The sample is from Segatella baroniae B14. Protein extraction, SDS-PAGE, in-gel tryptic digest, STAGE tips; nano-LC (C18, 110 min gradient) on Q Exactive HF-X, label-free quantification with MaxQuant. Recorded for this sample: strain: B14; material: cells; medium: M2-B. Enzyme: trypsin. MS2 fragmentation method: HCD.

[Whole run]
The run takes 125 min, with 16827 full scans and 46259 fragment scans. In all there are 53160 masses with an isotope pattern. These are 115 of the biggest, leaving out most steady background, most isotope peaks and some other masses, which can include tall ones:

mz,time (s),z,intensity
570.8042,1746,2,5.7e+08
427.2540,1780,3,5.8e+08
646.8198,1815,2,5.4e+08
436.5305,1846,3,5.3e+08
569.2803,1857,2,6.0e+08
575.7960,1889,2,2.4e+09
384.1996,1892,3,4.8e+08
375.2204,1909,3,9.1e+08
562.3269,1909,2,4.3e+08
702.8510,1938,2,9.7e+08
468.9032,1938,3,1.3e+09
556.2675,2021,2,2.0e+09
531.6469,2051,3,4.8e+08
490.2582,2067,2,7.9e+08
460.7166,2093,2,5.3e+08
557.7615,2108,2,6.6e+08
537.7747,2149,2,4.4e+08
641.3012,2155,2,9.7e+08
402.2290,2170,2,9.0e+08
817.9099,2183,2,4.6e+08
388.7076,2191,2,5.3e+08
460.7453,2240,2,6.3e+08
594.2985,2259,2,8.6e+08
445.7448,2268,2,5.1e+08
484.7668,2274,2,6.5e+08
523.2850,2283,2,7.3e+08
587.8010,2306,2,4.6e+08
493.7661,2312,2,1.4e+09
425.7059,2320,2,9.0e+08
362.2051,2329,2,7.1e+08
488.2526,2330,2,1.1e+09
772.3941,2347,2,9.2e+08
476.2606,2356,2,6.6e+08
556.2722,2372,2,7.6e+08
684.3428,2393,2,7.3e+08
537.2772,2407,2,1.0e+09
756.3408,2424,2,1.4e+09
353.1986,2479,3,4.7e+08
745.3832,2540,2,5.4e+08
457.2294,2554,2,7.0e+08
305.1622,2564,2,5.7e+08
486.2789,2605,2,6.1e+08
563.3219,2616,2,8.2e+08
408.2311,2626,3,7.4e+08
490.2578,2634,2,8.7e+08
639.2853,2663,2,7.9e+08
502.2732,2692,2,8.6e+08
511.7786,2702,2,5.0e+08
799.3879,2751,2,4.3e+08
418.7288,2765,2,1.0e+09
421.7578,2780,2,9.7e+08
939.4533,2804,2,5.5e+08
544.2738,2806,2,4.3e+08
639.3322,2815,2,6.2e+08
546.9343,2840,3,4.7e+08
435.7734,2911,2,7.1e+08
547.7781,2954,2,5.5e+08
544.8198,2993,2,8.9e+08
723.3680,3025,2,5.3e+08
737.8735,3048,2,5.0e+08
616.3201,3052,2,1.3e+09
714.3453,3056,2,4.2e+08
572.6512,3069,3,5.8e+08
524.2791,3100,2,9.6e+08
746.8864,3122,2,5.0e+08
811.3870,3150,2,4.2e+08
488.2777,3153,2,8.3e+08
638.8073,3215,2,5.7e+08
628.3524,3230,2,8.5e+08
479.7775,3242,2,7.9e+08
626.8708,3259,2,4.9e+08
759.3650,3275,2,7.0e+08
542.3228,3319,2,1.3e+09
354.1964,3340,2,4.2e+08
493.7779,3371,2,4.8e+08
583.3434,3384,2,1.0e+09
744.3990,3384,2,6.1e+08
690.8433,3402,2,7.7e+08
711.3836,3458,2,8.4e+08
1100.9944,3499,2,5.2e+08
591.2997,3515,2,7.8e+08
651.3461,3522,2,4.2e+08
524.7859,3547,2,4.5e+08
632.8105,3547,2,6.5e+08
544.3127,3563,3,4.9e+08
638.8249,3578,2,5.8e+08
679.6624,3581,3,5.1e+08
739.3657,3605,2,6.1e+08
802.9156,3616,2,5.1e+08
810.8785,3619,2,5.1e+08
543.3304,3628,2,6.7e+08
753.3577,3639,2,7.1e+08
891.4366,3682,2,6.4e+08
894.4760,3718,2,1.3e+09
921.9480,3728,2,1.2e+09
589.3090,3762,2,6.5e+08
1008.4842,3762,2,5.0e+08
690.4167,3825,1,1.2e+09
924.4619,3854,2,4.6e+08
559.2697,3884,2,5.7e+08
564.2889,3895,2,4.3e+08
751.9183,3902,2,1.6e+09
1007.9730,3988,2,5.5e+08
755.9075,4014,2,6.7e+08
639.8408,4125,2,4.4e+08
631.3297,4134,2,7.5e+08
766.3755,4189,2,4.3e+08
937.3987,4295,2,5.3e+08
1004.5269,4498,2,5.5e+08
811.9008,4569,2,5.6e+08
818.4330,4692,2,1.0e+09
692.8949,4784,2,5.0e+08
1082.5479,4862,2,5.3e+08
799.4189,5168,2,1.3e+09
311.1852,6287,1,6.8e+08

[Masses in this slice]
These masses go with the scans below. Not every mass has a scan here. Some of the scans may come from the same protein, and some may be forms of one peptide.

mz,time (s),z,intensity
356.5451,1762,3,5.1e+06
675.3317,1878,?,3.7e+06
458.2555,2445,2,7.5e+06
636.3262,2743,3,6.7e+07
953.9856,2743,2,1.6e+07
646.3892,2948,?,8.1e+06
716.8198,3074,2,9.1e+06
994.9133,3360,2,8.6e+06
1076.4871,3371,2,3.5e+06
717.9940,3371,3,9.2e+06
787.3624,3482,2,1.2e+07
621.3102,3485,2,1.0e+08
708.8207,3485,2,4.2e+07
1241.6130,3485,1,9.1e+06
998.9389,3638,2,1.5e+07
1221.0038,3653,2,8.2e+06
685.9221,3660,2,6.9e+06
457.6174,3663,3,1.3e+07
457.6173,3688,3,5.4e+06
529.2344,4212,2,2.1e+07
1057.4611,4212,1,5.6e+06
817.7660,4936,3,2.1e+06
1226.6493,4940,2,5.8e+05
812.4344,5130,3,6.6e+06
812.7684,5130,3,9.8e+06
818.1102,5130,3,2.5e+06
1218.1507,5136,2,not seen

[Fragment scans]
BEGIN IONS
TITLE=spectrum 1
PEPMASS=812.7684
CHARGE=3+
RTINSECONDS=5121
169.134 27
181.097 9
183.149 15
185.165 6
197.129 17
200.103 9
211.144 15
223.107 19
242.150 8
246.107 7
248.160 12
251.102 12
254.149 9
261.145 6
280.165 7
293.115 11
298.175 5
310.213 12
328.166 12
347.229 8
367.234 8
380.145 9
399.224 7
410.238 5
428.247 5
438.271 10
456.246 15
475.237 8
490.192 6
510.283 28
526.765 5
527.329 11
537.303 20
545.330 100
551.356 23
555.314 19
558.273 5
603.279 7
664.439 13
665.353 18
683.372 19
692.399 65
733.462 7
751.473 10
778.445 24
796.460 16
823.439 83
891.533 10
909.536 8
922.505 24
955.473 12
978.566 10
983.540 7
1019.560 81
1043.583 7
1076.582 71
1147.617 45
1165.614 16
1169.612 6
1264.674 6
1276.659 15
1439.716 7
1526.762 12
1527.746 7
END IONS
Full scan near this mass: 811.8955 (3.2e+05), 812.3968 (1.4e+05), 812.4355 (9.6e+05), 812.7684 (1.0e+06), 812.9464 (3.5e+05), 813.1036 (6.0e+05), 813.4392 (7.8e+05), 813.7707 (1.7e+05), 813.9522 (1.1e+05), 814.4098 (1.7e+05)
Interpretation: SGTPLVGAIISYEAGPVMFPTVTK at M+1 - 99%
Marked peaks: 248.160 [y2] | 347.229 [y3] | 545.330 [y5] | 692.399 [y6] | 823.439 [y7] | 922.505 [y8] | 1019.560 [y9] | 510.283 [y9^2] | 1076.582 [y10] | 1147.617 [y11] | 1276.659 [y12] | 1439.716 [y13] | 1526.762 [y14] | 246.107 [b3] | 456.246 [b5] | 555.314 [b6] | 683.372 [b8] | 796.460 [b9] | 909.536 [b10] | 537.303 [b6-H2O] | 778.445 [b9-H2O] | 891.533 [b10-H2O] | 978.566 [b11-H2O] | 428.247 [a5] | 169.134 [int PV-CO] | 183.149 [int PL-CO] | 197.129 [int PV] | 211.144 [int PL] | 223.107 [int SY-CO] | 242.150 [int GAI] | 251.102 [int SY] | 254.149 [int GPV] | 280.165 [int PTV-H2O] | 293.115 [int YE] | 298.175 [int PTV] | 310.213 [int PLV] | 328.166 [int PVM] | 367.234 [int PLVG] | 380.145 [int SYE] | 399.224 [int PTVT] | 438.271 [int PLVGA] | 475.237 [int PVMF] | 551.356 [int PLVGAI]

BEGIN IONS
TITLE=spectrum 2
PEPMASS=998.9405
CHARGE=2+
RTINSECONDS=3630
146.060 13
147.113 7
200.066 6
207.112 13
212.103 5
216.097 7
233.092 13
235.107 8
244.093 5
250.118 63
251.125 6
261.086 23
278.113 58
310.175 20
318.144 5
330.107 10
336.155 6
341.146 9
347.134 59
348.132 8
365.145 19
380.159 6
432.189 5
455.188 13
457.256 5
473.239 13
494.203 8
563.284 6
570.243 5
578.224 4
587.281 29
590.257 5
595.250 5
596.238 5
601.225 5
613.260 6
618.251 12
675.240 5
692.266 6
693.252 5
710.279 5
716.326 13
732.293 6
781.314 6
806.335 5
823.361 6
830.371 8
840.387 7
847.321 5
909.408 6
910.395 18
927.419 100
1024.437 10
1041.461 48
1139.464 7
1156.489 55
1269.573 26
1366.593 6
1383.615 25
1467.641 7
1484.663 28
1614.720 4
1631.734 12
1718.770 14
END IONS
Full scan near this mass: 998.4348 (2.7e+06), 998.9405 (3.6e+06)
Interpretation: NYSFTNLDNPNENYYK at M+1 - 99%
Marked peaks: 147.113 [y1] | 310.175 [y2] | 473.239 [y3] | 587.281 [y4] | 716.326 [y5] | 830.371 [y6] | 927.419 [y7] | 1041.461 [y8] | 1156.489 [y9] | 1269.573 [y10] | 1383.615 [y11] | 1484.663 [y12] | 1631.734 [y13] | 1718.770 [y14] | 278.113 [b2] | 365.145 [b3] | 613.260 [b5] | 840.387 [b7] | 909.408 [y7-H2O] | 910.395 [y7-NH3] | 1024.437 [y8-NH3] | 1139.464 [y9-NH3] | 1366.593 [y11-NH3] | 1467.641 [y12-NH3] | 261.086 [b2-NH3] | 347.134 [b3-H2O] | 494.203 [b4-H2O] | 595.250 [b5-H2O] | 596.238 [b5-NH3] | 710.279 [b6-NH3] | 823.361 [b7-NH3] | 250.118 [a2] | 207.112 [int SF-CO] | 212.103 [int NP] | 216.097 [int TN] | 235.107 [int SF] | 244.093 [int NE] | 318.144 [int SFT-H2O] | 336.155 [int SFT] | 341.146 [int PNE] | 455.188 [int NPNE] | 618.251 [int PNENY] | 781.314 [int PNENYY]

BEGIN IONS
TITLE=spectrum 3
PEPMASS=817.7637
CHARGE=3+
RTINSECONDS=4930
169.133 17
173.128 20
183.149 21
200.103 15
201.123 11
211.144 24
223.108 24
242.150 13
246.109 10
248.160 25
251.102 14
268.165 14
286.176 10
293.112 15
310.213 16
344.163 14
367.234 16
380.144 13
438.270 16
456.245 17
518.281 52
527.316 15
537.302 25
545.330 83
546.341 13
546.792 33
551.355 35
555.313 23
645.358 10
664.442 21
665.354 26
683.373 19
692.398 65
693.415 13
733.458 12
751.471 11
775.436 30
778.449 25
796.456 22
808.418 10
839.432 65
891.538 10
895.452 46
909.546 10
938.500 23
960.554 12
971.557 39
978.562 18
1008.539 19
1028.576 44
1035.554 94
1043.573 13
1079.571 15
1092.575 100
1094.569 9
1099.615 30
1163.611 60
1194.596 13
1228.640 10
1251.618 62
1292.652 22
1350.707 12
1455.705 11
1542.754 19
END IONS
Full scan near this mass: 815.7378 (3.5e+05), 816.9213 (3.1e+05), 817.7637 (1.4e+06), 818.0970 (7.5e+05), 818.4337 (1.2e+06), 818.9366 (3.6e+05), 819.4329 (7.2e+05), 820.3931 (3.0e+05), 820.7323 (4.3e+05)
Interpretation: SGTPLVGAIISYEAGPVM(+15.99)FPTVTK - 99%
Marked peaks: 248.160 [y2] | 545.330 [y5] | 692.398 [y6] | 839.432 [y7] | 938.500 [y8] | 1035.554 [y9] | 518.281 [y9^2] | 1092.575 [y10] | 546.792 [y10^2] | 1163.611 [y11] | 1292.652 [y12] | 1542.754 [y14] | 246.109 [b3] | 456.245 [b5] | 555.313 [b6] | 683.373 [b8] | 796.456 [b9] | 909.546 [b10] | 527.316 [y5-H2O] | 775.436 [y7-CH4SO] | 971.557 [y9-CH4SO] | 1028.576 [y10-CH4SO] | 1099.615 [y11-CH4SO] | 537.302 [b6-H2O] | 778.449 [b9-H2O] | 891.538 [b10-H2O] | 978.562 [b11-H2O] | 173.128 [int IS-CO] | 183.149 [int PL-CO] | 201.123 [int IS] | 211.144 [int PL] | 223.108 [int SY-CO] | 242.150 [int GAI] | 251.102 [int SY] | 293.112 [int YE] | 310.213 [int PLV] | 344.163 [int PVM(+15.99)] | 367.234 [int PLVG] | 380.144 [int SYE] | 438.270 [int PLVGA] | 551.355 [int PLVGAI]
Looks chimeric with: IATVGDAISYIEANAK, 2+, precursor 818.43. Ions: 286.176 [b3] | 645.358 [y6] | 808.418 [y7] | 895.452 [y8] | 1008.539 [y9] | 1079.571 [y10] | 1194.596 [y11] | 1251.618 [y12]

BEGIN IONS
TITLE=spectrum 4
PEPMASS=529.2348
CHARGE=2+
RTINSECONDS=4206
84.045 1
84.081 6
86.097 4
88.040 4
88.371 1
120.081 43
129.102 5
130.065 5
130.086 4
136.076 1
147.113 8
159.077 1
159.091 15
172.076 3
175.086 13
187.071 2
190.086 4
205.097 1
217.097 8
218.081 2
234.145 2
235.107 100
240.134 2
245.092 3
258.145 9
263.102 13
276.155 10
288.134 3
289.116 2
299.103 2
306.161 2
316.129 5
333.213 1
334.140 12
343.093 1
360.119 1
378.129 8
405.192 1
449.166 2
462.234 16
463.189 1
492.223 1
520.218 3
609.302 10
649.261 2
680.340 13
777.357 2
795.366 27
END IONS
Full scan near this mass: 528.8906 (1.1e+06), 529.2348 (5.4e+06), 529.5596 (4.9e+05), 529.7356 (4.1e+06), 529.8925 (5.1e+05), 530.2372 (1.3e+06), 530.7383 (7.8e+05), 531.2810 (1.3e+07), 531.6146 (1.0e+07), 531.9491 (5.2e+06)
Interpretation: DFDAFWEK - 99%
Marked peaks: 147.113 [y1] | 276.155 [y2] | 462.234 [y3] | 609.302 [y4] | 680.340 [y5] | 795.366 [y6] | 263.102 [b2] | 378.129 [b3] | 449.166 [b4] | 129.102 [y1-H2O] | 130.086 [y1-NH3] | 258.145 [y2-H2O] | 777.357 [y6-H2O] | 245.092 [b2-H2O] | 360.119 [b3-H2O] | 88.040 [a1] | 235.107 [a2] | 159.077 [int DA-CO] | 187.071 [int DA] | 288.134 [int WE-CO] | 316.129 [int WE] | 334.140 [int FDA] | 405.192 [int AFW] | 520.218 [int DAFW] | 84.045 [immonium E-H2O] | 84.081 [immonium K-NH3] | 120.081 [immonium F] | 159.091 [immonium W]

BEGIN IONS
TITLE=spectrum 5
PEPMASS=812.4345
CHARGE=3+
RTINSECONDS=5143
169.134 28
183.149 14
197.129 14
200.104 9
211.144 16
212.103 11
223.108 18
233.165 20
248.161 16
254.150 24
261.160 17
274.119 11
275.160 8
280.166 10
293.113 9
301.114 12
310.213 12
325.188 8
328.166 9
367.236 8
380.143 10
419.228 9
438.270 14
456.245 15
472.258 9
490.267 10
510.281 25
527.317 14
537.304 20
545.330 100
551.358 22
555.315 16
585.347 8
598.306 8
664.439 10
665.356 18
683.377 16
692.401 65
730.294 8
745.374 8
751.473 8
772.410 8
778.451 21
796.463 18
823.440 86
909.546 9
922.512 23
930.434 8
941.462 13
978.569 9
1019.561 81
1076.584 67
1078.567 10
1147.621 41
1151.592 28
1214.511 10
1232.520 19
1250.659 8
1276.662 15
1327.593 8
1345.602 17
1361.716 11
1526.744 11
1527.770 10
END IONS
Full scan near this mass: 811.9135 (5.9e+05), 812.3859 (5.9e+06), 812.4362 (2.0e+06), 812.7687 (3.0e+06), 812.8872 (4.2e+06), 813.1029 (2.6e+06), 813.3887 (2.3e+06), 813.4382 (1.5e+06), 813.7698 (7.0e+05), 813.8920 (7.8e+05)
Against scan 3, the neutral mass is about 15.99 Da lighter. Shared peaks include that scan's b5, b6, b8, b9, b10, y2, y5 and y6. Moved by the same mass, divided by the ion's charge: scan 3's y7 to 823.440, y8 to 922.512, y9 to 1019.561, y9^2 to 510.281, y10 to 1076.584.
Interpretation: SGTPLVGAIISYEAGPVMFPTVTK - 99%
Marked peaks: 248.161 [y2] | 545.330 [y5] | 692.401 [y6] | 823.440 [y7] | 922.512 [y8] | 1019.561 [y9] | 510.281 [y9^2] | 1076.584 [y10] | 1147.621 [y11] | 1276.662 [y12] | 1526.744 [y14] | 456.245 [b5] | 555.315 [b6] | 683.377 [b8] | 796.463 [b9] | 909.546 [b10] | 527.317 [y5-H2O] | 537.304 [b6-H2O] | 665.356 [b8-H2O] | 778.451 [b9-H2O] | 978.569 [b11-H2O] | 169.134 [int PV-CO] | 183.149 [int PL-CO] | 197.129 [int PV] | 211.144 [int PL] | 254.150 [int GPV] | 293.113 [int YE] | 310.213 [int PLV] | 325.188 [int AGPV] | 367.236 [int PLVG] | 380.143 [int SYE] | 438.270 [int PLVGA] | 551.358 [int PLVGAI]

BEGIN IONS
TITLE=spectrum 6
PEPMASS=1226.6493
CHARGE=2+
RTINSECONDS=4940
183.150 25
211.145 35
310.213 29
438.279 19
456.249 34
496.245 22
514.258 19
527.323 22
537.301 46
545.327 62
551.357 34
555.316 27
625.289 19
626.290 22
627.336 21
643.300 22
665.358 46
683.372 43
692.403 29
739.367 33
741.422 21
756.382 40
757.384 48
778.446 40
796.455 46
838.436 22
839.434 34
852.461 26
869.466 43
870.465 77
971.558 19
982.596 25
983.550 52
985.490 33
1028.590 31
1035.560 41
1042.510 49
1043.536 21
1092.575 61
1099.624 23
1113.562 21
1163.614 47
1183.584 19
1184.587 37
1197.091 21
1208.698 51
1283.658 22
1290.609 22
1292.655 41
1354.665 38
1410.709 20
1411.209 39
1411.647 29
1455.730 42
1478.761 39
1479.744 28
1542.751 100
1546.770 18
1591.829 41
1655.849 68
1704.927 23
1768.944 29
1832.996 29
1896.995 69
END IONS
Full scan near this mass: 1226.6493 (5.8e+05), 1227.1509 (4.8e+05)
Interpretation: SGTPLVGAIISYEAGPVM(+15.99)FPTVTK at M+1 - 99%
Marked peaks: 545.327 [y5] | 692.403 [y6] | 839.434 [y7] | 1035.560 [y9] | 1092.575 [y10] | 1163.614 [y11] | 1292.655 [y12] | 1455.730 [y13] | 1542.751 [y14] | 1655.849 [y15] | 1768.944 [y16] | 1896.995 [y18] | 456.249 [b5] | 555.316 [b6] | 683.372 [b8] | 796.455 [b9] | 527.323 [y5-H2O] | 971.558 [y9-CH4SO] | 1099.624 [y11-CH4SO] | 1478.761 [y14-CH4SO] | 1704.927 [y16-CH4SO] | 1832.996 [y18-CH4SO] | 537.301 [b6-H2O] | 665.358 [b8-H2O] | 778.446 [b9-H2O] | 183.150 [int PL-CO] | 211.145 [int PL] | 310.213 [int PLV] | 551.357 [int PLVGAI]

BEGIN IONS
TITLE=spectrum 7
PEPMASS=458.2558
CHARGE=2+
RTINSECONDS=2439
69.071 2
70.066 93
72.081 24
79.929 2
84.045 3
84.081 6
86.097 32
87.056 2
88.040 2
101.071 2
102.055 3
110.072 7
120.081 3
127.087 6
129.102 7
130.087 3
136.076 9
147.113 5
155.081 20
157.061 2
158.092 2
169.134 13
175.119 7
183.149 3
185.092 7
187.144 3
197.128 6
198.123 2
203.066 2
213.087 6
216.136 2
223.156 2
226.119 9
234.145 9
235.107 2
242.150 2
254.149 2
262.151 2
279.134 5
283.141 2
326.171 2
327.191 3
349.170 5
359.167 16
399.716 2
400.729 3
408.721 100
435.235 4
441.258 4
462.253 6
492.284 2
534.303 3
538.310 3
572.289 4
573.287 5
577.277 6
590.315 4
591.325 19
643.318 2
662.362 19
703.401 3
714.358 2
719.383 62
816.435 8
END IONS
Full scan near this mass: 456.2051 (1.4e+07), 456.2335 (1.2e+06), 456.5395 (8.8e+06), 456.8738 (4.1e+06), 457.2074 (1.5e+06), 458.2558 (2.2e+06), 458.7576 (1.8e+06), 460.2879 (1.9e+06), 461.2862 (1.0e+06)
Interpretation: VPGAGVRPY - 99%
Marked peaks: 279.134 [y2] | 435.235 [y3] | 534.303 [y4] | 591.325 [y5] | 662.362 [y6] | 719.383 [y7] | 816.435 [y8] | 408.721 [y8^2] | 197.128 [b2] | 254.149 [b3] | 169.134 [a2] | 127.087 [int PG-CO] | 155.081 [int PG] | 226.119 [int PGA] | 283.141 [int PGAG] | 538.310 [int PGAGVR] | 70.066 [immonium P] | 72.081 [immonium V] | 136.076 [immonium Y]

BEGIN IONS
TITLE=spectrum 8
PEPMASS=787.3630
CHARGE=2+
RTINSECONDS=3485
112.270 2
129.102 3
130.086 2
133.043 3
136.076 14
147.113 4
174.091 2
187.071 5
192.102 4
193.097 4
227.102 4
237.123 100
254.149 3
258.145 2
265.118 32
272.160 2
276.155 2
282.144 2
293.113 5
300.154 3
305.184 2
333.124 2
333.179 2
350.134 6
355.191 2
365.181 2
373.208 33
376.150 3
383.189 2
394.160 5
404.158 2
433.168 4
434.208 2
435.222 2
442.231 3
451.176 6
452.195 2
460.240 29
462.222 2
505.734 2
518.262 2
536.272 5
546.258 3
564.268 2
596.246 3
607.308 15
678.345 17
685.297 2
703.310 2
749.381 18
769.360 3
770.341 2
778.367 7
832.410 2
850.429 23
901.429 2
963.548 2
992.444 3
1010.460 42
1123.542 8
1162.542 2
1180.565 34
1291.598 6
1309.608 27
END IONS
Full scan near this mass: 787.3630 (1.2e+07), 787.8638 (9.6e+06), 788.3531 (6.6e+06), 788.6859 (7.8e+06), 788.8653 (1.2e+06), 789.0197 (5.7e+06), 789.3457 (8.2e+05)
Interpretation: TYEGLC(+57.02)TAAFSPEK - 99%
Marked peaks: 147.113 [y1] | 276.155 [y2] | 373.208 [y3] | 460.240 [y4] | 607.308 [y5] | 678.345 [y6] | 749.381 [y7] | 850.429 [y8] | 1010.460 [y9] | 505.734 [y9^2] | 1123.542 [y10] | 1180.565 [y11] | 1309.608 [y12] | 265.118 [b2] | 394.160 [b3] | 564.268 [b5] | 129.102 [y1-H2O] | 130.086 [y1-NH3] | 258.145 [y2-H2O] | 442.231 [y4-H2O] | 992.444 [y9-H2O] | 1291.598 [y12-H2O] | 376.150 [b3-H2O] | 433.168 [b4-H2O] | 546.258 [b5-H2O] | 237.123 [a2] | 536.272 [a5] | 187.071 [int EG] | 227.102 [int PE] | 282.144 [int EGL-H2O] | 293.113 [int YE] | 300.154 [int EGL] | 333.124 [int C(+57.02)TA] | 350.134 [int YEG] | 404.158 [int C(+57.02)TAA] | 133.043 [immonium C(cam)] | 136.076 [immonium Y]

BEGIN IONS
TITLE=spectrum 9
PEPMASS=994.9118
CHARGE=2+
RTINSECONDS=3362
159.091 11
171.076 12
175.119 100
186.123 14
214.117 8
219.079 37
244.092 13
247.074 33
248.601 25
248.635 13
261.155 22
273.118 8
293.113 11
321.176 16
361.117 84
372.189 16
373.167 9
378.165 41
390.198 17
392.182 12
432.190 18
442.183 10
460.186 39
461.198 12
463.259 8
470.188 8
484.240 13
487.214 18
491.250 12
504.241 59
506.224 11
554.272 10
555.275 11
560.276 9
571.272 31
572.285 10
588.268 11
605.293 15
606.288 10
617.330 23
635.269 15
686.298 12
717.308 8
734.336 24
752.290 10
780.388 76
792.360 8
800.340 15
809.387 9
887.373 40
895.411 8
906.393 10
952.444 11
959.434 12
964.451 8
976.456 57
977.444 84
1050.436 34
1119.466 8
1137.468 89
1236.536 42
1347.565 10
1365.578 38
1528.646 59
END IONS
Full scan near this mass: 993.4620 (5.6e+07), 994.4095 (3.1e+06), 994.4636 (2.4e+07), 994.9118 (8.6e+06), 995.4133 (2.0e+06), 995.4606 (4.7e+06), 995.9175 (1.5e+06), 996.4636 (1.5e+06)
Interpretation: DMNVYEVSYSNDSYSSK at M+1 - 99%
Marked peaks: 321.176 [y3] | 484.240 [y4] | 571.272 [y5] | 686.298 [y6] | 800.340 [y7] | 887.373 [y8] | 1050.436 [y9] | 1137.468 [y10] | 1236.536 [y11] | 1365.578 [y12] | 1528.646 [y13] | 247.074 [b2] | 361.117 [b3] | 460.186 [b4] | 752.290 [b6] | 1119.466 [y10-H2O] | 1347.565 [y12-H2O] | 219.079 [a2] | 432.190 [a4] | 186.123 [int NV-CO] | 214.117 [int NV] | 293.113 [int YE] | 392.182 [int VYE] | 491.250 [int VYEV] | 506.224 [int NVYE]

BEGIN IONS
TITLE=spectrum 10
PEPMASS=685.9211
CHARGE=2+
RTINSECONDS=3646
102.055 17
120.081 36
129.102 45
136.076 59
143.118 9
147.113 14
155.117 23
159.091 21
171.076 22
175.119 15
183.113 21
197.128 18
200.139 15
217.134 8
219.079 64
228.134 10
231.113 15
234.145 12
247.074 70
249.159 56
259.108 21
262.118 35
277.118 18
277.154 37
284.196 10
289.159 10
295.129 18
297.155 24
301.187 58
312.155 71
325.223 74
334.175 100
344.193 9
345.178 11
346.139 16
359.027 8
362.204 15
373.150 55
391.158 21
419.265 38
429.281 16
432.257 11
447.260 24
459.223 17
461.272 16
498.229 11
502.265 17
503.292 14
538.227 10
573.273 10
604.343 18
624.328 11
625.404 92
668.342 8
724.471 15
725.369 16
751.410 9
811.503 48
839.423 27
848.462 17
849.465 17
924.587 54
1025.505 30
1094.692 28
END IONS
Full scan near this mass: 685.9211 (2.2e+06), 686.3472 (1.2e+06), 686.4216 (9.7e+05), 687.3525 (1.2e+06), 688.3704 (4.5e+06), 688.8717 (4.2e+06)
Interpretation: IYGILSVPVKPGK - 99%
Marked peaks: 147.113 [y1] | 301.187 [y3] | 429.281 [y4] | 625.404 [y6] | 724.471 [y7] | 811.503 [y8] | 924.587 [y9] | 1094.692 [y11] | 277.154 [b2] | 334.175 [b3] | 447.260 [b4] | 129.102 [y1-H2O] | 249.159 [a2] | 419.265 [a4] | 284.196 [int GIL] | 325.223 [int PVK] | 136.076 [immonium Y]

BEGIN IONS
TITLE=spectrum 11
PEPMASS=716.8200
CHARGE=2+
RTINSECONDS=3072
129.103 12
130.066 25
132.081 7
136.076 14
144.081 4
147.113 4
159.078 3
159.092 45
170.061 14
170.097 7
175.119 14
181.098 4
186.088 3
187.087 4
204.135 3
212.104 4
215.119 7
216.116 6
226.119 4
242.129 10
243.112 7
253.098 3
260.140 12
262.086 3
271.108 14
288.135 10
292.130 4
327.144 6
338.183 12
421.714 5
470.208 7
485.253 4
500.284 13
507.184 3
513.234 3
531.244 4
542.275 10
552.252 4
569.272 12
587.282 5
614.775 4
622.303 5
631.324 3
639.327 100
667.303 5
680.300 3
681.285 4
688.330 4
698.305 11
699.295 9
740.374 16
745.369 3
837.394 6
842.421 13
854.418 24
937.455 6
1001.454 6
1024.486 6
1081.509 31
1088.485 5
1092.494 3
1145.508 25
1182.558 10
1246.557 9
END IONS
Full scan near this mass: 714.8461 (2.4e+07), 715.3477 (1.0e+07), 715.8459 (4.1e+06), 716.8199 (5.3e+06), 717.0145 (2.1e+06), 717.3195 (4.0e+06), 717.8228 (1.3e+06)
Interpretation: WTGSM(+15.99)NTPGFYR - 99%
Marked peaks: 175.119 [y1] | 338.183 [y2] | 485.253 [y3] | 542.275 [y4] | 639.327 [y5] | 740.374 [y6] | 854.418 [y7] | 1001.454 [y8] | 1088.485 [y9] | 1145.508 [y10] | 1246.557 [y11] | 288.135 [b2] | 622.303 [y5-NH3] | 837.394 [y7-NH3] | 937.455 [y8-CH4SO] | 1024.486 [y9-CH4SO] | 1081.509 [y10-CH4SO] | 1182.558 [y11-CH4SO] | 614.775 [y11-H2O^2] | 327.144 [b3-H2O] | 260.140 [a2] | 159.078 [int TG] | 262.086 [int M(+15.99)N] | 136.076 [immonium Y] | 159.092 [immonium W]

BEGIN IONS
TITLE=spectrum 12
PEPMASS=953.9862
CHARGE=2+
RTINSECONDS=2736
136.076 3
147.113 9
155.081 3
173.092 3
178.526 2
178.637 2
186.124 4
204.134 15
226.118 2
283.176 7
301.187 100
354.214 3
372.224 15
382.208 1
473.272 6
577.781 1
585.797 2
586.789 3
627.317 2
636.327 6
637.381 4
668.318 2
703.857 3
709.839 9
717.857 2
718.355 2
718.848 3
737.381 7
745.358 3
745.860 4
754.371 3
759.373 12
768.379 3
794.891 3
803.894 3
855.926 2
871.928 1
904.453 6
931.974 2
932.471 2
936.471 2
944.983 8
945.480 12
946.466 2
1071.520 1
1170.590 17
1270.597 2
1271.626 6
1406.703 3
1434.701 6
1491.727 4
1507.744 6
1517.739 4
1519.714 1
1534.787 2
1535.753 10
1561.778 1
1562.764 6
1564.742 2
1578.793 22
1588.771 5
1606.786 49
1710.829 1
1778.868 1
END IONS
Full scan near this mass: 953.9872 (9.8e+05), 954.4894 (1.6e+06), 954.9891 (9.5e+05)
Relative to scan 7, the neutral mass is about 991.46 Da heavier. Moved by the same mass, divided by the ion's charge: that scan's y2 to 1270.597 (y12 here), y7 to 1710.829 (y17 here), y8^2 to 904.453 (y18^2 here).
Interpretation: VPGAGVRPYTGDTYTAPGK - 99%
Marked peaks: 147.113 [y1] | 204.134 [y2] | 301.187 [y3] | 372.224 [y4] | 473.272 [y5] | 737.381 [y7] | 1270.597 [y12] | 1710.829 [y17] | 855.926 [y17^2] | 904.453 [y18^2] | 382.208 [b5] | 637.381 [b7] | 1170.590 [b12] | 585.797 [b12^2] | 1271.626 [b13] | 1434.701 [b14] | 717.857 [b14^2] | 1535.753 [b15] | 768.379 [b15^2] | 1606.786 [b16] | 803.894 [b16^2] | 186.124 [y2-H2O] | 283.176 [y3-H2O] | 354.214 [y4-H2O] | 1507.744 [y14-H2O] | 627.317 [b13-H2O^2] | 1517.739 [b15-H2O] | 759.373 [b15-H2O^2] | 1588.771 [b16-H2O] | 794.891 [b16-H2O^2] | 871.928 [b18-H2O^2] | 1406.703 [a14] | 1578.793 [a16] | 944.983 [prec-H2O^2] | 945.480 [prec-NH3^2] | 155.081 [int PG] | 173.092 [int TA] | 226.118 [int PGA] | 136.076 [immonium Y] | 718.355 [b14^2 iso1]

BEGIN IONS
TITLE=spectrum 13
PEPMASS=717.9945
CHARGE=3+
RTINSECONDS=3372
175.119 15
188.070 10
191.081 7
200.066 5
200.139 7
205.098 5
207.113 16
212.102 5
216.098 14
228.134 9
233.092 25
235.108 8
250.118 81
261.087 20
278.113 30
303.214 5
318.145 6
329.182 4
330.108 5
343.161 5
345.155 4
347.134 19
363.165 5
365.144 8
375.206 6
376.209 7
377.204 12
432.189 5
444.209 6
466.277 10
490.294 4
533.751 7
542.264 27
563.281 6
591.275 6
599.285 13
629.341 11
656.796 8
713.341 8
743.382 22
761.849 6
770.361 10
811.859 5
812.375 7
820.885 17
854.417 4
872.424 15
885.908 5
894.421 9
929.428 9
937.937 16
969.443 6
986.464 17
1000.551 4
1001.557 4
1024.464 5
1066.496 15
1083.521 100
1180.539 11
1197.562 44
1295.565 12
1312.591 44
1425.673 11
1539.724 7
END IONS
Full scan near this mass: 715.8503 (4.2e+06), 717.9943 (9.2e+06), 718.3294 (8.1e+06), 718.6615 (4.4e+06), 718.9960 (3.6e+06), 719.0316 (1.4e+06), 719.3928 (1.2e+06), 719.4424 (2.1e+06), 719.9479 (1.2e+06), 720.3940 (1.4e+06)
Interpretation: NYSFTNLDNPNENYYKR - 99%
Marked peaks: 175.119 [y1] | 303.214 [y2] | 466.277 [y3] | 629.341 [y4] | 743.382 [y5] | 872.424 [y6] | 986.464 [y7] | 1083.521 [y8] | 542.264 [y8^2] | 1197.562 [y9] | 599.285 [y9^2] | 1312.591 [y10] | 656.796 [y10^2] | 1425.673 [y11] | 713.341 [y11^2] | 1539.724 [y12] | 770.361 [y12^2] | 820.885 [y13^2] | 894.421 [y14^2] | 937.937 [y15^2] | 278.113 [b2] | 365.144 [b3] | 854.417 [y6-H2O] | 969.443 [y7-NH3] | 1066.496 [y8-NH3] | 533.751 [y8-NH3^2] | 1180.539 [y9-NH3] | 1295.565 [y10-NH3] | 761.849 [y12-NH3^2] | 812.375 [y13-NH3^2] | 885.908 [y14-NH3^2] | 929.428 [y15-NH3^2] | 261.087 [b2-NH3] | 347.134 [b3-H2O] | 250.118 [a2] | 200.139 [int NL-CO] | 207.113 [int SF-CO] | 212.102 [int NP] | 216.098 [int TN] | 228.134 [int NL] | 235.108 [int SF] | 329.182 [int TNL] | 343.161 [int NLD] | 345.155 [int FTN-H2O] | 363.165 [int FTN] | 444.209 [int TNLD]

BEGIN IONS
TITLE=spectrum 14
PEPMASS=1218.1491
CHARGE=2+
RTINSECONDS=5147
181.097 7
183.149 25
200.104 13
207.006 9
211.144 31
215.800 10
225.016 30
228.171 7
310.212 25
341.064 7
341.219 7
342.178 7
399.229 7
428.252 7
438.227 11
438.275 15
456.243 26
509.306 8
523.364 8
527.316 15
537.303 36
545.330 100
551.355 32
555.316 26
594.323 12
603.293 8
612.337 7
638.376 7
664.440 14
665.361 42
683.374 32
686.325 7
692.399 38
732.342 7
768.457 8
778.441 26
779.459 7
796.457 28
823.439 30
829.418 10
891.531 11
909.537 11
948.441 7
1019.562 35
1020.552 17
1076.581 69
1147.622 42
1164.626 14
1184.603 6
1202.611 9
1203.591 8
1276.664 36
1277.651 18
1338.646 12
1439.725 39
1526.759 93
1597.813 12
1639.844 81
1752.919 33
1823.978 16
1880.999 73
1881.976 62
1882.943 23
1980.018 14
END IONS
Same neutral mass as scan 5, at another charge and at about the same time. Shared peaks include scan 5's y5, y6, y7, y9, y10, y11, y12 and y14.
Interpretation: SGTPLVGAIISYEAGPVMFPTVTK - 99%
Marked peaks: 545.330 [y5] | 692.399 [y6] | 823.439 [y7] | 1019.562 [y9] | 1076.581 [y10] | 1147.622 [y11] | 1276.664 [y12] | 1439.725 [y13] | 1526.759 [y14] | 1639.844 [y15] | 1752.919 [y16] | 1823.978 [y17] | 1880.999 [y18] | 456.243 [b5] | 555.316 [b6] | 612.337 [b7] | 683.374 [b8] | 796.457 [b9] | 909.537 [b10] | 527.316 [y5-H2O] | 537.303 [b6-H2O] | 594.323 [b7-H2O] | 665.361 [b8-H2O] | 778.441 [b9-H2O] | 891.531 [b10-H2O] | 428.252 [a5] | 183.149 [int PL-CO] | 211.144 [int PL] | 310.212 [int PLV] | 341.219 [int LVGA] | 438.275 [int PLVGA] | 551.355 [int PLVGAI]

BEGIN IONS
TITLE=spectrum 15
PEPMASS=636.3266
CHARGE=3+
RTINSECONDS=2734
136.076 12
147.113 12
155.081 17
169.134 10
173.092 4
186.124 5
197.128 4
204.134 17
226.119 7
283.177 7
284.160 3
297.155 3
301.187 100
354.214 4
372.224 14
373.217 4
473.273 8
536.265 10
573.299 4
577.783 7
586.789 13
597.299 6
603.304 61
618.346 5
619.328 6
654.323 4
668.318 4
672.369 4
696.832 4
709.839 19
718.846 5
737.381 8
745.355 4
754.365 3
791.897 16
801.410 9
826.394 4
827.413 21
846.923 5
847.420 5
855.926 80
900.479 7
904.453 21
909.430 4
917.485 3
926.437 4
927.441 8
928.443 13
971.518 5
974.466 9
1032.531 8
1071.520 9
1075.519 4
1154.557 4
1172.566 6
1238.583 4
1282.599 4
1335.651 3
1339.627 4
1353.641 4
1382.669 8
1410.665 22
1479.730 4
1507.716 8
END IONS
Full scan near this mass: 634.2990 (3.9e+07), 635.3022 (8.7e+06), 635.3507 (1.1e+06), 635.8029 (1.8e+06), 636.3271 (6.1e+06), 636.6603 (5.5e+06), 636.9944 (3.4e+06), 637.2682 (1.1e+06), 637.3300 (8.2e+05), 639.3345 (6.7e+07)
The same neutral mass as scan 12, in a different charge state and at about the same time. The peaks in common include that scan's y1, y2, y3, y4, y5, y7, y17^2 and y18^2.
Interpretation: VPGAGVRPYTGDTYTAPGK - 99%
Marked peaks: 147.113 [y1] | 204.134 [y2] | 301.187 [y3] | 372.224 [y4] | 473.273 [y5] | 737.381 [y7] | 909.430 [y9] | 791.897 [y15^2] | 827.413 [y16^2] | 855.926 [y17^2] | 904.453 [y18^2] | 603.304 [y18^3] | 197.128 [b2] | 186.124 [y2-H2O] | 283.177 [y3-H2O] | 284.160 [y3-NH3] | 354.214 [y4-H2O] | 846.923 [y17-H2O^2] | 847.420 [y17-NH3^2] | 169.134 [a2] | 155.081 [int PG] | 173.092 [int TA] | 226.119 [int PGA] | 136.076 [immonium Y]

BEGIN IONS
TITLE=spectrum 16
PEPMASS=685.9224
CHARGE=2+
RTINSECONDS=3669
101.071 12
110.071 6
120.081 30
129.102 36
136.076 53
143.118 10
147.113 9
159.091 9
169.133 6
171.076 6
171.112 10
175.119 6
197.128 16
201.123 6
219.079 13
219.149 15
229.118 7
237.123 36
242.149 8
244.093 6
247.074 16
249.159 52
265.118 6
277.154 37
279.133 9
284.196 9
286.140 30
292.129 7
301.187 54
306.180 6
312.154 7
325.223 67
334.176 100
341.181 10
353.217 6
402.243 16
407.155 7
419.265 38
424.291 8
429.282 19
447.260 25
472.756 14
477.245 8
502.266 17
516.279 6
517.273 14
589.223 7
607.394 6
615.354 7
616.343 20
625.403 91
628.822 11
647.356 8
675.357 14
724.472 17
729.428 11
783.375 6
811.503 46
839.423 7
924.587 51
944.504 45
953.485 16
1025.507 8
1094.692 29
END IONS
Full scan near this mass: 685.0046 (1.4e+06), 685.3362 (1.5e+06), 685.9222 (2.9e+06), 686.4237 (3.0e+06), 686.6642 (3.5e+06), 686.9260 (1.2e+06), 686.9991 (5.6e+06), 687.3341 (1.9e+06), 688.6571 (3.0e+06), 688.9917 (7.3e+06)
The same precursor as scan 10 and at about the same time. Recurring here: that scan's y1, y3, y4, y6, y7, y8, y9 and y11.
Interpretation: IYGILSVPVKPGK - 99%
Marked peaks: 147.113 [y1] | 301.187 [y3] | 429.282 [y4] | 625.403 [y6] | 724.472 [y7] | 811.503 [y8] | 924.587 [y9] | 1094.692 [y11] | 277.154 [b2] | 334.176 [b3] | 447.260 [b4] | 129.102 [y1-H2O] | 249.159 [a2] | 306.180 [a3] | 419.265 [a4] | 143.118 [int GI-CO] | 169.133 [int VP-CO] | 171.112 [int GI] | 197.128 [int VP] | 201.123 [int LS] | 284.196 [int GIL] | 325.223 [int PVK] | 424.291 [int VPVK] | 136.076 [immonium Y]
Looks chimeric with: LTHM(+15.99)NSVWTNQLVDVAGR, 3+, precursor 686.35. Ions: 175.119 [y1] | 402.243 [y4] | 517.273 [y5] | 616.343 [y6] | 729.428 [y7]

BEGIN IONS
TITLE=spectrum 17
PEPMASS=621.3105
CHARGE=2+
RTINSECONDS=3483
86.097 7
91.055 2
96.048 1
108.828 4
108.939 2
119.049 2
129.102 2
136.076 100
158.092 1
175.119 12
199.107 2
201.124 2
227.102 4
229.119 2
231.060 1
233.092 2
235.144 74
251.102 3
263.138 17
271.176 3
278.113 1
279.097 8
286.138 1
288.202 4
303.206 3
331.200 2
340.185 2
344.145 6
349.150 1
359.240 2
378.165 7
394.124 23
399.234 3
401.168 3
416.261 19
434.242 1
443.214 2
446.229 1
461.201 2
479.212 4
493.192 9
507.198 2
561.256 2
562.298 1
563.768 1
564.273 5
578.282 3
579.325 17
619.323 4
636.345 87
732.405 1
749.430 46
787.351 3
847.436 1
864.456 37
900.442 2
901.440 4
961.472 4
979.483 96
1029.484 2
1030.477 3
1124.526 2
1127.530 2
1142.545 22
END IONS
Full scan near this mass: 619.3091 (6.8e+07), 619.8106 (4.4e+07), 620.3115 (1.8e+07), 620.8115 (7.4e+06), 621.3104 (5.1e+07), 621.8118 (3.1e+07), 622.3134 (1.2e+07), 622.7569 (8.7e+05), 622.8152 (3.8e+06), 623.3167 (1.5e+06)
Interpretation: VYDDLGYGALR - 99%
Marked peaks: 175.119 [y1] | 288.202 [y2] | 359.240 [y3] | 416.261 [y4] | 579.325 [y5] | 636.345 [y6] | 749.430 [y7] | 864.456 [y8] | 979.483 [y9] | 1142.545 [y10] | 263.138 [b2] | 378.165 [b3] | 493.192 [b4] | 158.092 [y1-NH3] | 271.176 [y2-NH3] | 399.234 [y4-NH3] | 562.298 [y5-NH3] | 619.323 [y6-NH3] | 732.405 [y7-NH3] | 847.436 [y8-NH3] | 961.472 [y9-H2O] | 1124.526 [y10-H2O] | 235.144 [a2] | 201.124 [int DL-CO] | 229.119 [int DL] | 231.060 [int DD] | 251.102 [int YD-CO] | 278.113 [int GYG] | 279.097 [int YD] | 286.138 [int DLG] | 344.145 [int DDL] | 349.150 [int GYGA] | 394.124 [int YDD] | 401.168 [int DDLG] | 86.097 [immonium L/I] | 136.076 [immonium Y]

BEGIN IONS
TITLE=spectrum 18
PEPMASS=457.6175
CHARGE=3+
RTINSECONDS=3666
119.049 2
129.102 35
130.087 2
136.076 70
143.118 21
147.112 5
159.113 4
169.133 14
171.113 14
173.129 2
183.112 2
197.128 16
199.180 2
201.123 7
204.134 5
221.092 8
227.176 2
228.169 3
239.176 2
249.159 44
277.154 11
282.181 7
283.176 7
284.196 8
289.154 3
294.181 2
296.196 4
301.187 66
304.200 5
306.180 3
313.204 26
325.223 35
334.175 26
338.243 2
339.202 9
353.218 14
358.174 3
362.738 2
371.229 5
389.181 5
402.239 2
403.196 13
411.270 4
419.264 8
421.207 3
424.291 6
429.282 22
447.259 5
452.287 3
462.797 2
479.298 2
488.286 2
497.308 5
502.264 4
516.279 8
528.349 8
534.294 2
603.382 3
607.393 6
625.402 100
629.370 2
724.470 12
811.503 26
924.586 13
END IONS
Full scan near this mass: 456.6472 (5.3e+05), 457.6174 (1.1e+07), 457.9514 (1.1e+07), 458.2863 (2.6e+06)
The same neutral mass as scan 16, in a different charge state and at about the same time. Recurring here: scan 16's b4, y1, y3, y4, y6, y7, y8 and y9.
Interpretation: IYGILSVPVKPGK - 99%
Marked peaks: 147.112 [y1] | 204.134 [y2] | 301.187 [y3] | 429.282 [y4] | 528.349 [y5] | 625.402 [y6] | 313.204 [y6^2] | 724.470 [y7] | 362.738 [y7^2] | 811.503 [y8] | 924.586 [y9] | 462.797 [y9^2] | 277.154 [b2] | 334.175 [b3] | 447.259 [b4] | 129.102 [y1-H2O] | 130.087 [y1-NH3] | 283.176 [y3-H2O] | 411.270 [y4-H2O] | 249.159 [a2] | 306.180 [a3] | 419.264 [a4] | 143.118 [int GI-CO] | 169.133 [int VP-CO] | 171.113 [int GI] | 173.129 [int LS-CO] | 183.112 [int LS-H2O] | 197.128 [int VP] | 199.180 [int IL-CO] | 201.123 [int LS] | 221.092 [int YG] | 227.176 [int IL] | 228.169 [int VK] | 284.196 [int GIL] | 296.196 [int VPV] | 325.223 [int PVK] | 371.229 [int GILS] | 424.291 [int VPVK] | 479.298 [int PVKPG] | 136.076 [immonium Y]

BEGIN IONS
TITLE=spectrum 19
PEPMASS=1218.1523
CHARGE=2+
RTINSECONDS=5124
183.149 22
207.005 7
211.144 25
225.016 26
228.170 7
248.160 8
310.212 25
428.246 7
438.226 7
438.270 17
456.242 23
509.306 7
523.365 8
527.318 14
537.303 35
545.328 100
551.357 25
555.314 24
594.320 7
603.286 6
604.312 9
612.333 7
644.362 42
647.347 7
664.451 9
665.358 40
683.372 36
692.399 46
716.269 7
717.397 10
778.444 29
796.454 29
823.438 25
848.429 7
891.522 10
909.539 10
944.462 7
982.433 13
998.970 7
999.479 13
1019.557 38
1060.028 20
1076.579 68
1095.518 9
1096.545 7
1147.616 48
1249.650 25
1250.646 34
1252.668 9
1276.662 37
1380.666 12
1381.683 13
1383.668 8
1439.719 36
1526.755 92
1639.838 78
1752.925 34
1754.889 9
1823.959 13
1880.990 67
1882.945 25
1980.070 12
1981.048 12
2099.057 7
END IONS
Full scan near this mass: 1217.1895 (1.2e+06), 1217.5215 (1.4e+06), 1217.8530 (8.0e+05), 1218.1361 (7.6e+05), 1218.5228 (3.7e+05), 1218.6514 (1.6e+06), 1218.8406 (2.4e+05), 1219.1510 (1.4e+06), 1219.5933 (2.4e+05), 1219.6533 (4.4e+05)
The same precursor as scan 14 and at about the same time. Recurring here: that scan's y11, y12, y13, y14, y15, y16, y17 and y18.
Interpretation: SGTPLVGAIISYEAGPVMFPTVTK - 99%
Marked peaks: 248.160 [y2] | 545.328 [y5] | 692.399 [y6] | 823.438 [y7] | 1019.557 [y9] | 1076.579 [y10] | 1147.616 [y11] | 1276.662 [y12] | 1439.719 [y13] | 1526.755 [y14] | 1639.838 [y15] | 1752.925 [y16] | 1823.959 [y17] | 1880.990 [y18] | 456.242 [b5] | 555.314 [b6] | 612.333 [b7] | 683.372 [b8] | 796.454 [b9] | 909.539 [b10] | 527.318 [y5-H2O] | 537.303 [b6-H2O] | 594.320 [b7-H2O] | 665.358 [b8-H2O] | 778.444 [b9-H2O] | 891.522 [b10-H2O] | 183.149 [int PL-CO] | 211.144 [int PL] | 310.212 [int PLV] | 438.270 [int PLVGA] | 551.357 [int PLVGAI]

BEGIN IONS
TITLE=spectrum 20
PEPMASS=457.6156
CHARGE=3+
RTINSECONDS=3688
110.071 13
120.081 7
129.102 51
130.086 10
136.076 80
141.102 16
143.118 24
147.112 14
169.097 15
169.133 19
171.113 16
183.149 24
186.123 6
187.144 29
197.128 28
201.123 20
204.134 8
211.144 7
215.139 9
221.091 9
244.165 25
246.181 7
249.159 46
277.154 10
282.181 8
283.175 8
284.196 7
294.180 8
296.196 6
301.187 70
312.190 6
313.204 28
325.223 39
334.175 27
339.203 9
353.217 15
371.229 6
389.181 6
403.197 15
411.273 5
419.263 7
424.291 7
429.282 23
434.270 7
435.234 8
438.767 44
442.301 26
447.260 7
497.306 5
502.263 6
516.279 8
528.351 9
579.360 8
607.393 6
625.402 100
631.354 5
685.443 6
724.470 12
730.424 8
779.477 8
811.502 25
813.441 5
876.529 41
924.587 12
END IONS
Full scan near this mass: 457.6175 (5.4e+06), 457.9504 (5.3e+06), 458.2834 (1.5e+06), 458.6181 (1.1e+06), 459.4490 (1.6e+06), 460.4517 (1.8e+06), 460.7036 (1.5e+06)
Same neutral mass as scan 10, in a different charge state. Recurring here: scan 10's b4, y1, y3, y4, y6, y7, y8 and y9.
Interpretation: IYGILSVPVKPGK - 90%
Marked peaks: 147.112 [y1] | 204.134 [y2] | 301.187 [y3] | 429.282 [y4] | 528.351 [y5] | 625.402 [y6] | 313.204 [y6^2] | 724.470 [y7] | 811.502 [y8] | 924.587 [y9] | 277.154 [b2] | 334.175 [b3] | 447.260 [b4] | 129.102 [y1-H2O] | 130.086 [y1-NH3] | 186.123 [y2-H2O] | 283.175 [y3-H2O] | 411.273 [y4-H2O] | 249.159 [a2] | 419.263 [a4] | 143.118 [int GI-CO] | 169.133 [int VP-CO] | 171.113 [int GI] | 197.128 [int VP] | 201.123 [int LS] | 221.091 [int YG] | 284.196 [int GIL] | 296.196 [int VPV] | 325.223 [int PVK] | 371.229 [int GILS] | 424.291 [int VPVK] | 136.076 [immonium Y]

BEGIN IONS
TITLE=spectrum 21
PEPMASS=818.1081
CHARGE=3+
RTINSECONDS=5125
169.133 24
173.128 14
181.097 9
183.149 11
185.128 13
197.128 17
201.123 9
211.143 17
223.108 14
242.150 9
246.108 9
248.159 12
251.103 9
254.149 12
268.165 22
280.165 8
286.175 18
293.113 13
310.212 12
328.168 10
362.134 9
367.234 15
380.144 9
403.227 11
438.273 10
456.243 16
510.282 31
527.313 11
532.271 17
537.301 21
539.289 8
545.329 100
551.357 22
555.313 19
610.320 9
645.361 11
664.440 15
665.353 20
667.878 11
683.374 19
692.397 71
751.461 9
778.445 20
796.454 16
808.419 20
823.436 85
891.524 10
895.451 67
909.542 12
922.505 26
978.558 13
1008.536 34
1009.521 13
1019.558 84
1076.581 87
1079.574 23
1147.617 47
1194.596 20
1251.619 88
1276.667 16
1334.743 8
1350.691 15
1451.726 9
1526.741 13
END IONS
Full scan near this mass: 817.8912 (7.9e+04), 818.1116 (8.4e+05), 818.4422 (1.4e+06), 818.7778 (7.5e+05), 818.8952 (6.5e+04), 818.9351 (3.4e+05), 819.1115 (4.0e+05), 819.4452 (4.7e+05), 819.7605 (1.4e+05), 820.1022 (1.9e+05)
Interpretation: SGTPLVGAIISYEAGP(+15.99)VMFPTVTK at M+1 - 85%
Marked peaks: 248.159 [y2] | 545.329 [y5] | 692.397 [y6] | 823.436 [y7] | 922.505 [y8] | 246.108 [b3] | 456.243 [b5] | 555.313 [b6] | 683.374 [b8] | 796.454 [b9] | 909.542 [b10] | 527.313 [y5-H2O] | 537.301 [b6-H2O] | 665.353 [b8-H2O] | 778.445 [b9-H2O] | 891.524 [b10-H2O] | 978.558 [b11-H2O] | 242.150 [int GAI] | 310.212 [int PLV] | 362.134 [int SYE-H2O] | 367.234 [int PLVG] | 380.144 [int SYE] | 438.273 [int PLVGA] | 551.357 [int PLVGAI]

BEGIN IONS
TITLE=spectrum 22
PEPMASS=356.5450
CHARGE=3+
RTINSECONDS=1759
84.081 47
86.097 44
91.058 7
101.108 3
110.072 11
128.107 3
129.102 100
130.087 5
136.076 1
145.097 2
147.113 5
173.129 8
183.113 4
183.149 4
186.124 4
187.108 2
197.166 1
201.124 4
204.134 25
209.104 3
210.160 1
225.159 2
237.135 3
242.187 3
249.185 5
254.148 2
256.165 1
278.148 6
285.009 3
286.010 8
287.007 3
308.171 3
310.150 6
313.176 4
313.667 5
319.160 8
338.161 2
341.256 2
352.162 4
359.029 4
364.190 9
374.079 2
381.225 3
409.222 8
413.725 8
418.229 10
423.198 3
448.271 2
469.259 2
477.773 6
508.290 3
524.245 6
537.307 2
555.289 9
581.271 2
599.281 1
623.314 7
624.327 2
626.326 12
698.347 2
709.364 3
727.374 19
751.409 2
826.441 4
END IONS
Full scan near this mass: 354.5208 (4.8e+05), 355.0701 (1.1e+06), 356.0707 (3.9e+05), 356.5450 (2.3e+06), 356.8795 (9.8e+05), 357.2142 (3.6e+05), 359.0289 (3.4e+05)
Interpretation: LKVTAHVDGK - 99%
Marked peaks: 147.113 [y1] | 204.134 [y2] | 319.160 [y3] | 418.229 [y4] | 555.289 [y5] | 278.148 [y5^2] | 626.326 [y6] | 313.667 [y6^2] | 727.374 [y7] | 364.190 [y7^2] | 826.441 [y8] | 413.725 [y8^2] | 477.773 [y9^2] | 242.187 [b2] | 341.256 [b3] | 129.102 [y1-H2O] | 130.087 [y1-NH3] | 186.124 [y2-H2O] | 187.108 [y2-NH3] | 709.364 [y7-H2O] | 469.259 [y9-NH3^2] | 225.159 [b2-NH3] | 173.129 [int VT-CO] | 183.113 [int VT-H2O] | 201.124 [int VT] | 209.104 [int AH] | 237.135 [int HV] | 308.171 [int AHV] | 310.150 [int TAH] | 352.162 [int HVD] | 409.222 [int VTAH] | 423.198 [int AHVD] | 84.081 [immonium K-NH3] | 86.097 [immonium L/I] | 101.108 [immonium K] | 110.072 [immonium H]

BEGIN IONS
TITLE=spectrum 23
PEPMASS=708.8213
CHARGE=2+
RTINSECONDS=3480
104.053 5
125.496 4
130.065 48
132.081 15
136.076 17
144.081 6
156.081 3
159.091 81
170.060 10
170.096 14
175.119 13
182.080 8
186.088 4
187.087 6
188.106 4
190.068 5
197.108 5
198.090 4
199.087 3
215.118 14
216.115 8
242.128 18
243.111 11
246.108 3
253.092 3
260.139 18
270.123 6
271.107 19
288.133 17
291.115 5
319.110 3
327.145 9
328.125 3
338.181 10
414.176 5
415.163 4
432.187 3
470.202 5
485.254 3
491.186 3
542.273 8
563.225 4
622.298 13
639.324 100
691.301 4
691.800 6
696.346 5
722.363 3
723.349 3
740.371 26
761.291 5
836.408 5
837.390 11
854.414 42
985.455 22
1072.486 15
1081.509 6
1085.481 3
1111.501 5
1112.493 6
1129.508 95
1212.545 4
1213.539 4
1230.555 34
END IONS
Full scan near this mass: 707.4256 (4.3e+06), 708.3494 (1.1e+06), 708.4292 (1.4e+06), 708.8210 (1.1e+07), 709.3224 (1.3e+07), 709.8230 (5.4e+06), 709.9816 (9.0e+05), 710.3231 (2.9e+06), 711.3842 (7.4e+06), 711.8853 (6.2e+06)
Relative to scan 11, the neutral mass is about 16.00 Da lighter. The peaks in common include scan 11's b2, y1, y2, y3, y4, y5, y6 and y7. Moved by the same mass: scan 11's y8 to 985.455, y9 to 1072.486, y10 to 1129.508, y11 to 1230.555.
Interpretation: WTGSMNTPGFYR - 99%
Marked peaks: 175.119 [y1] | 338.181 [y2] | 485.254 [y3] | 542.273 [y4] | 639.324 [y5] | 740.371 [y6] | 854.414 [y7] | 985.455 [y8] | 1072.486 [y9] | 1129.508 [y10] | 1230.555 [y11] | 288.133 [b2] | 432.187 [b4] | 563.225 [b5] | 622.298 [y5-NH3] | 722.363 [y6-H2O] | 723.349 [y6-NH3] | 836.408 [y7-H2O] | 837.390 [y7-NH3] | 1111.501 [y10-H2O] | 1212.545 [y11-H2O] | 1213.539 [y11-NH3] | 270.123 [b2-H2O] | 327.145 [b3-H2O] | 414.176 [b4-H2O] | 761.291 [b7-NH3] | 260.139 [a2] | 246.108 [int TGS] | 104.053 [immonium M] | 136.076 [immonium Y] | 159.091 [immonium W]

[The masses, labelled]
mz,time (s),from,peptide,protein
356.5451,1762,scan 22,LKVTAHVDGK,Cephalosporin-C deacetylase (D8DY06)
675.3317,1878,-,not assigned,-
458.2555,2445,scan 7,VPGAGVRPY,Cephalosporin-C deacetylase (D8DY06)
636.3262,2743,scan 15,VPGAGVRPYTGDTYTAPGK,Cephalosporin-C deacetylase (D8DY06)
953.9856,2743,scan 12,VPGAGVRPYTGDTYTAPGK,Cephalosporin-C deacetylase (D8DY06)
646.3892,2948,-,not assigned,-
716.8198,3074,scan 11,WTGSM(+15.99)NTPGFYR,Cephalosporin-C deacetylase (D8DY06)
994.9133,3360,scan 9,DMNVYEVSYSNDSYSSK at M+1,Cephalosporin-C deacetylase (D8DY06)
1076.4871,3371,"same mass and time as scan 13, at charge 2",NYSFTNLDNPNENYYKR,Cephalosporin-C deacetylase (D8DY06)
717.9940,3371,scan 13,NYSFTNLDNPNENYYKR,Cephalosporin-C deacetylase (D8DY06)
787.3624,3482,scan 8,TYEGLC(+57.02)TAAFSPEK,Cephalosporin-C deacetylase (D8DY06)
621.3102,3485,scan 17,VYDDLGYGALR,Cephalosporin-C deacetylase (D8DY06)
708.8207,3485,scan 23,WTGSMNTPGFYR,Cephalosporin-C deacetylase (D8DY06)
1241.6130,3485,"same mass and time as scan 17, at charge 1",VYDDLGYGALR,Cephalosporin-C deacetylase (D8DY06)
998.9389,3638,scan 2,NYSFTNLDNPNENYYK at M+1,Cephalosporin-C deacetylase (D8DY06)
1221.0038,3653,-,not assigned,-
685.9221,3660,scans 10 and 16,IYGILSVPVKPGK,Cephalosporin-C deacetylase (D8DY06)
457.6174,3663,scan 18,IYGILSVPVKPGK,Cephalosporin-C deacetylase (D8DY06)
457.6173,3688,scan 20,IYGILSVPVKPGK,Cephalosporin-C deacetylase (D8DY06)
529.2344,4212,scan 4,DFDAFWEK,Cephalosporin-C deacetylase (D8DY06)
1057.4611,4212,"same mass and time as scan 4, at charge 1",DFDAFWEK,Cephalosporin-C deacetylase (D8DY06)
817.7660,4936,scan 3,SGTPLVGAIISYEAGPVM(+15.99)FPTVTK,Cephalosporin-C deacetylase (D8DY06)
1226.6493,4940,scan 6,SGTPLVGAIISYEAGPVM(+15.99)FPTVTK at M+1,Cephalosporin-C deacetylase (D8DY06)
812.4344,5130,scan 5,SGTPLVGAIISYEAGPVMFPTVTK,Cephalosporin-C deacetylase (D8DY06)
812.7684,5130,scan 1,SGTPLVGAIISYEAGPVMFPTVTK at M+1,Cephalosporin-C deacetylase (D8DY06)
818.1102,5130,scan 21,SGTPLVGAIISYEAGP(+15.99)VMFPTVTK at M+1,Cephalosporin-C deacetylase (D8DY06)
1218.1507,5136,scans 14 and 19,SGTPLVGAIISYEAGPVMFPTVTK,Cephalosporin-C deacetylase (D8DY06)

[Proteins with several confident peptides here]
- Scans 1, 2, 3, 4, 5, 6, 7, 8, 9, 10, 11, 12, 13, 14, 15, 16, 17, 18, 19, 20, 21, 22 and 23: 12 peptides of Cephalosporin-C deacetylase (PBR_0355, D8DY06, Segatella baroniae). These scans cover residues 28-51, 63-98, 108-115, 139-168, 175-193 and 212-239 of its 400 residues.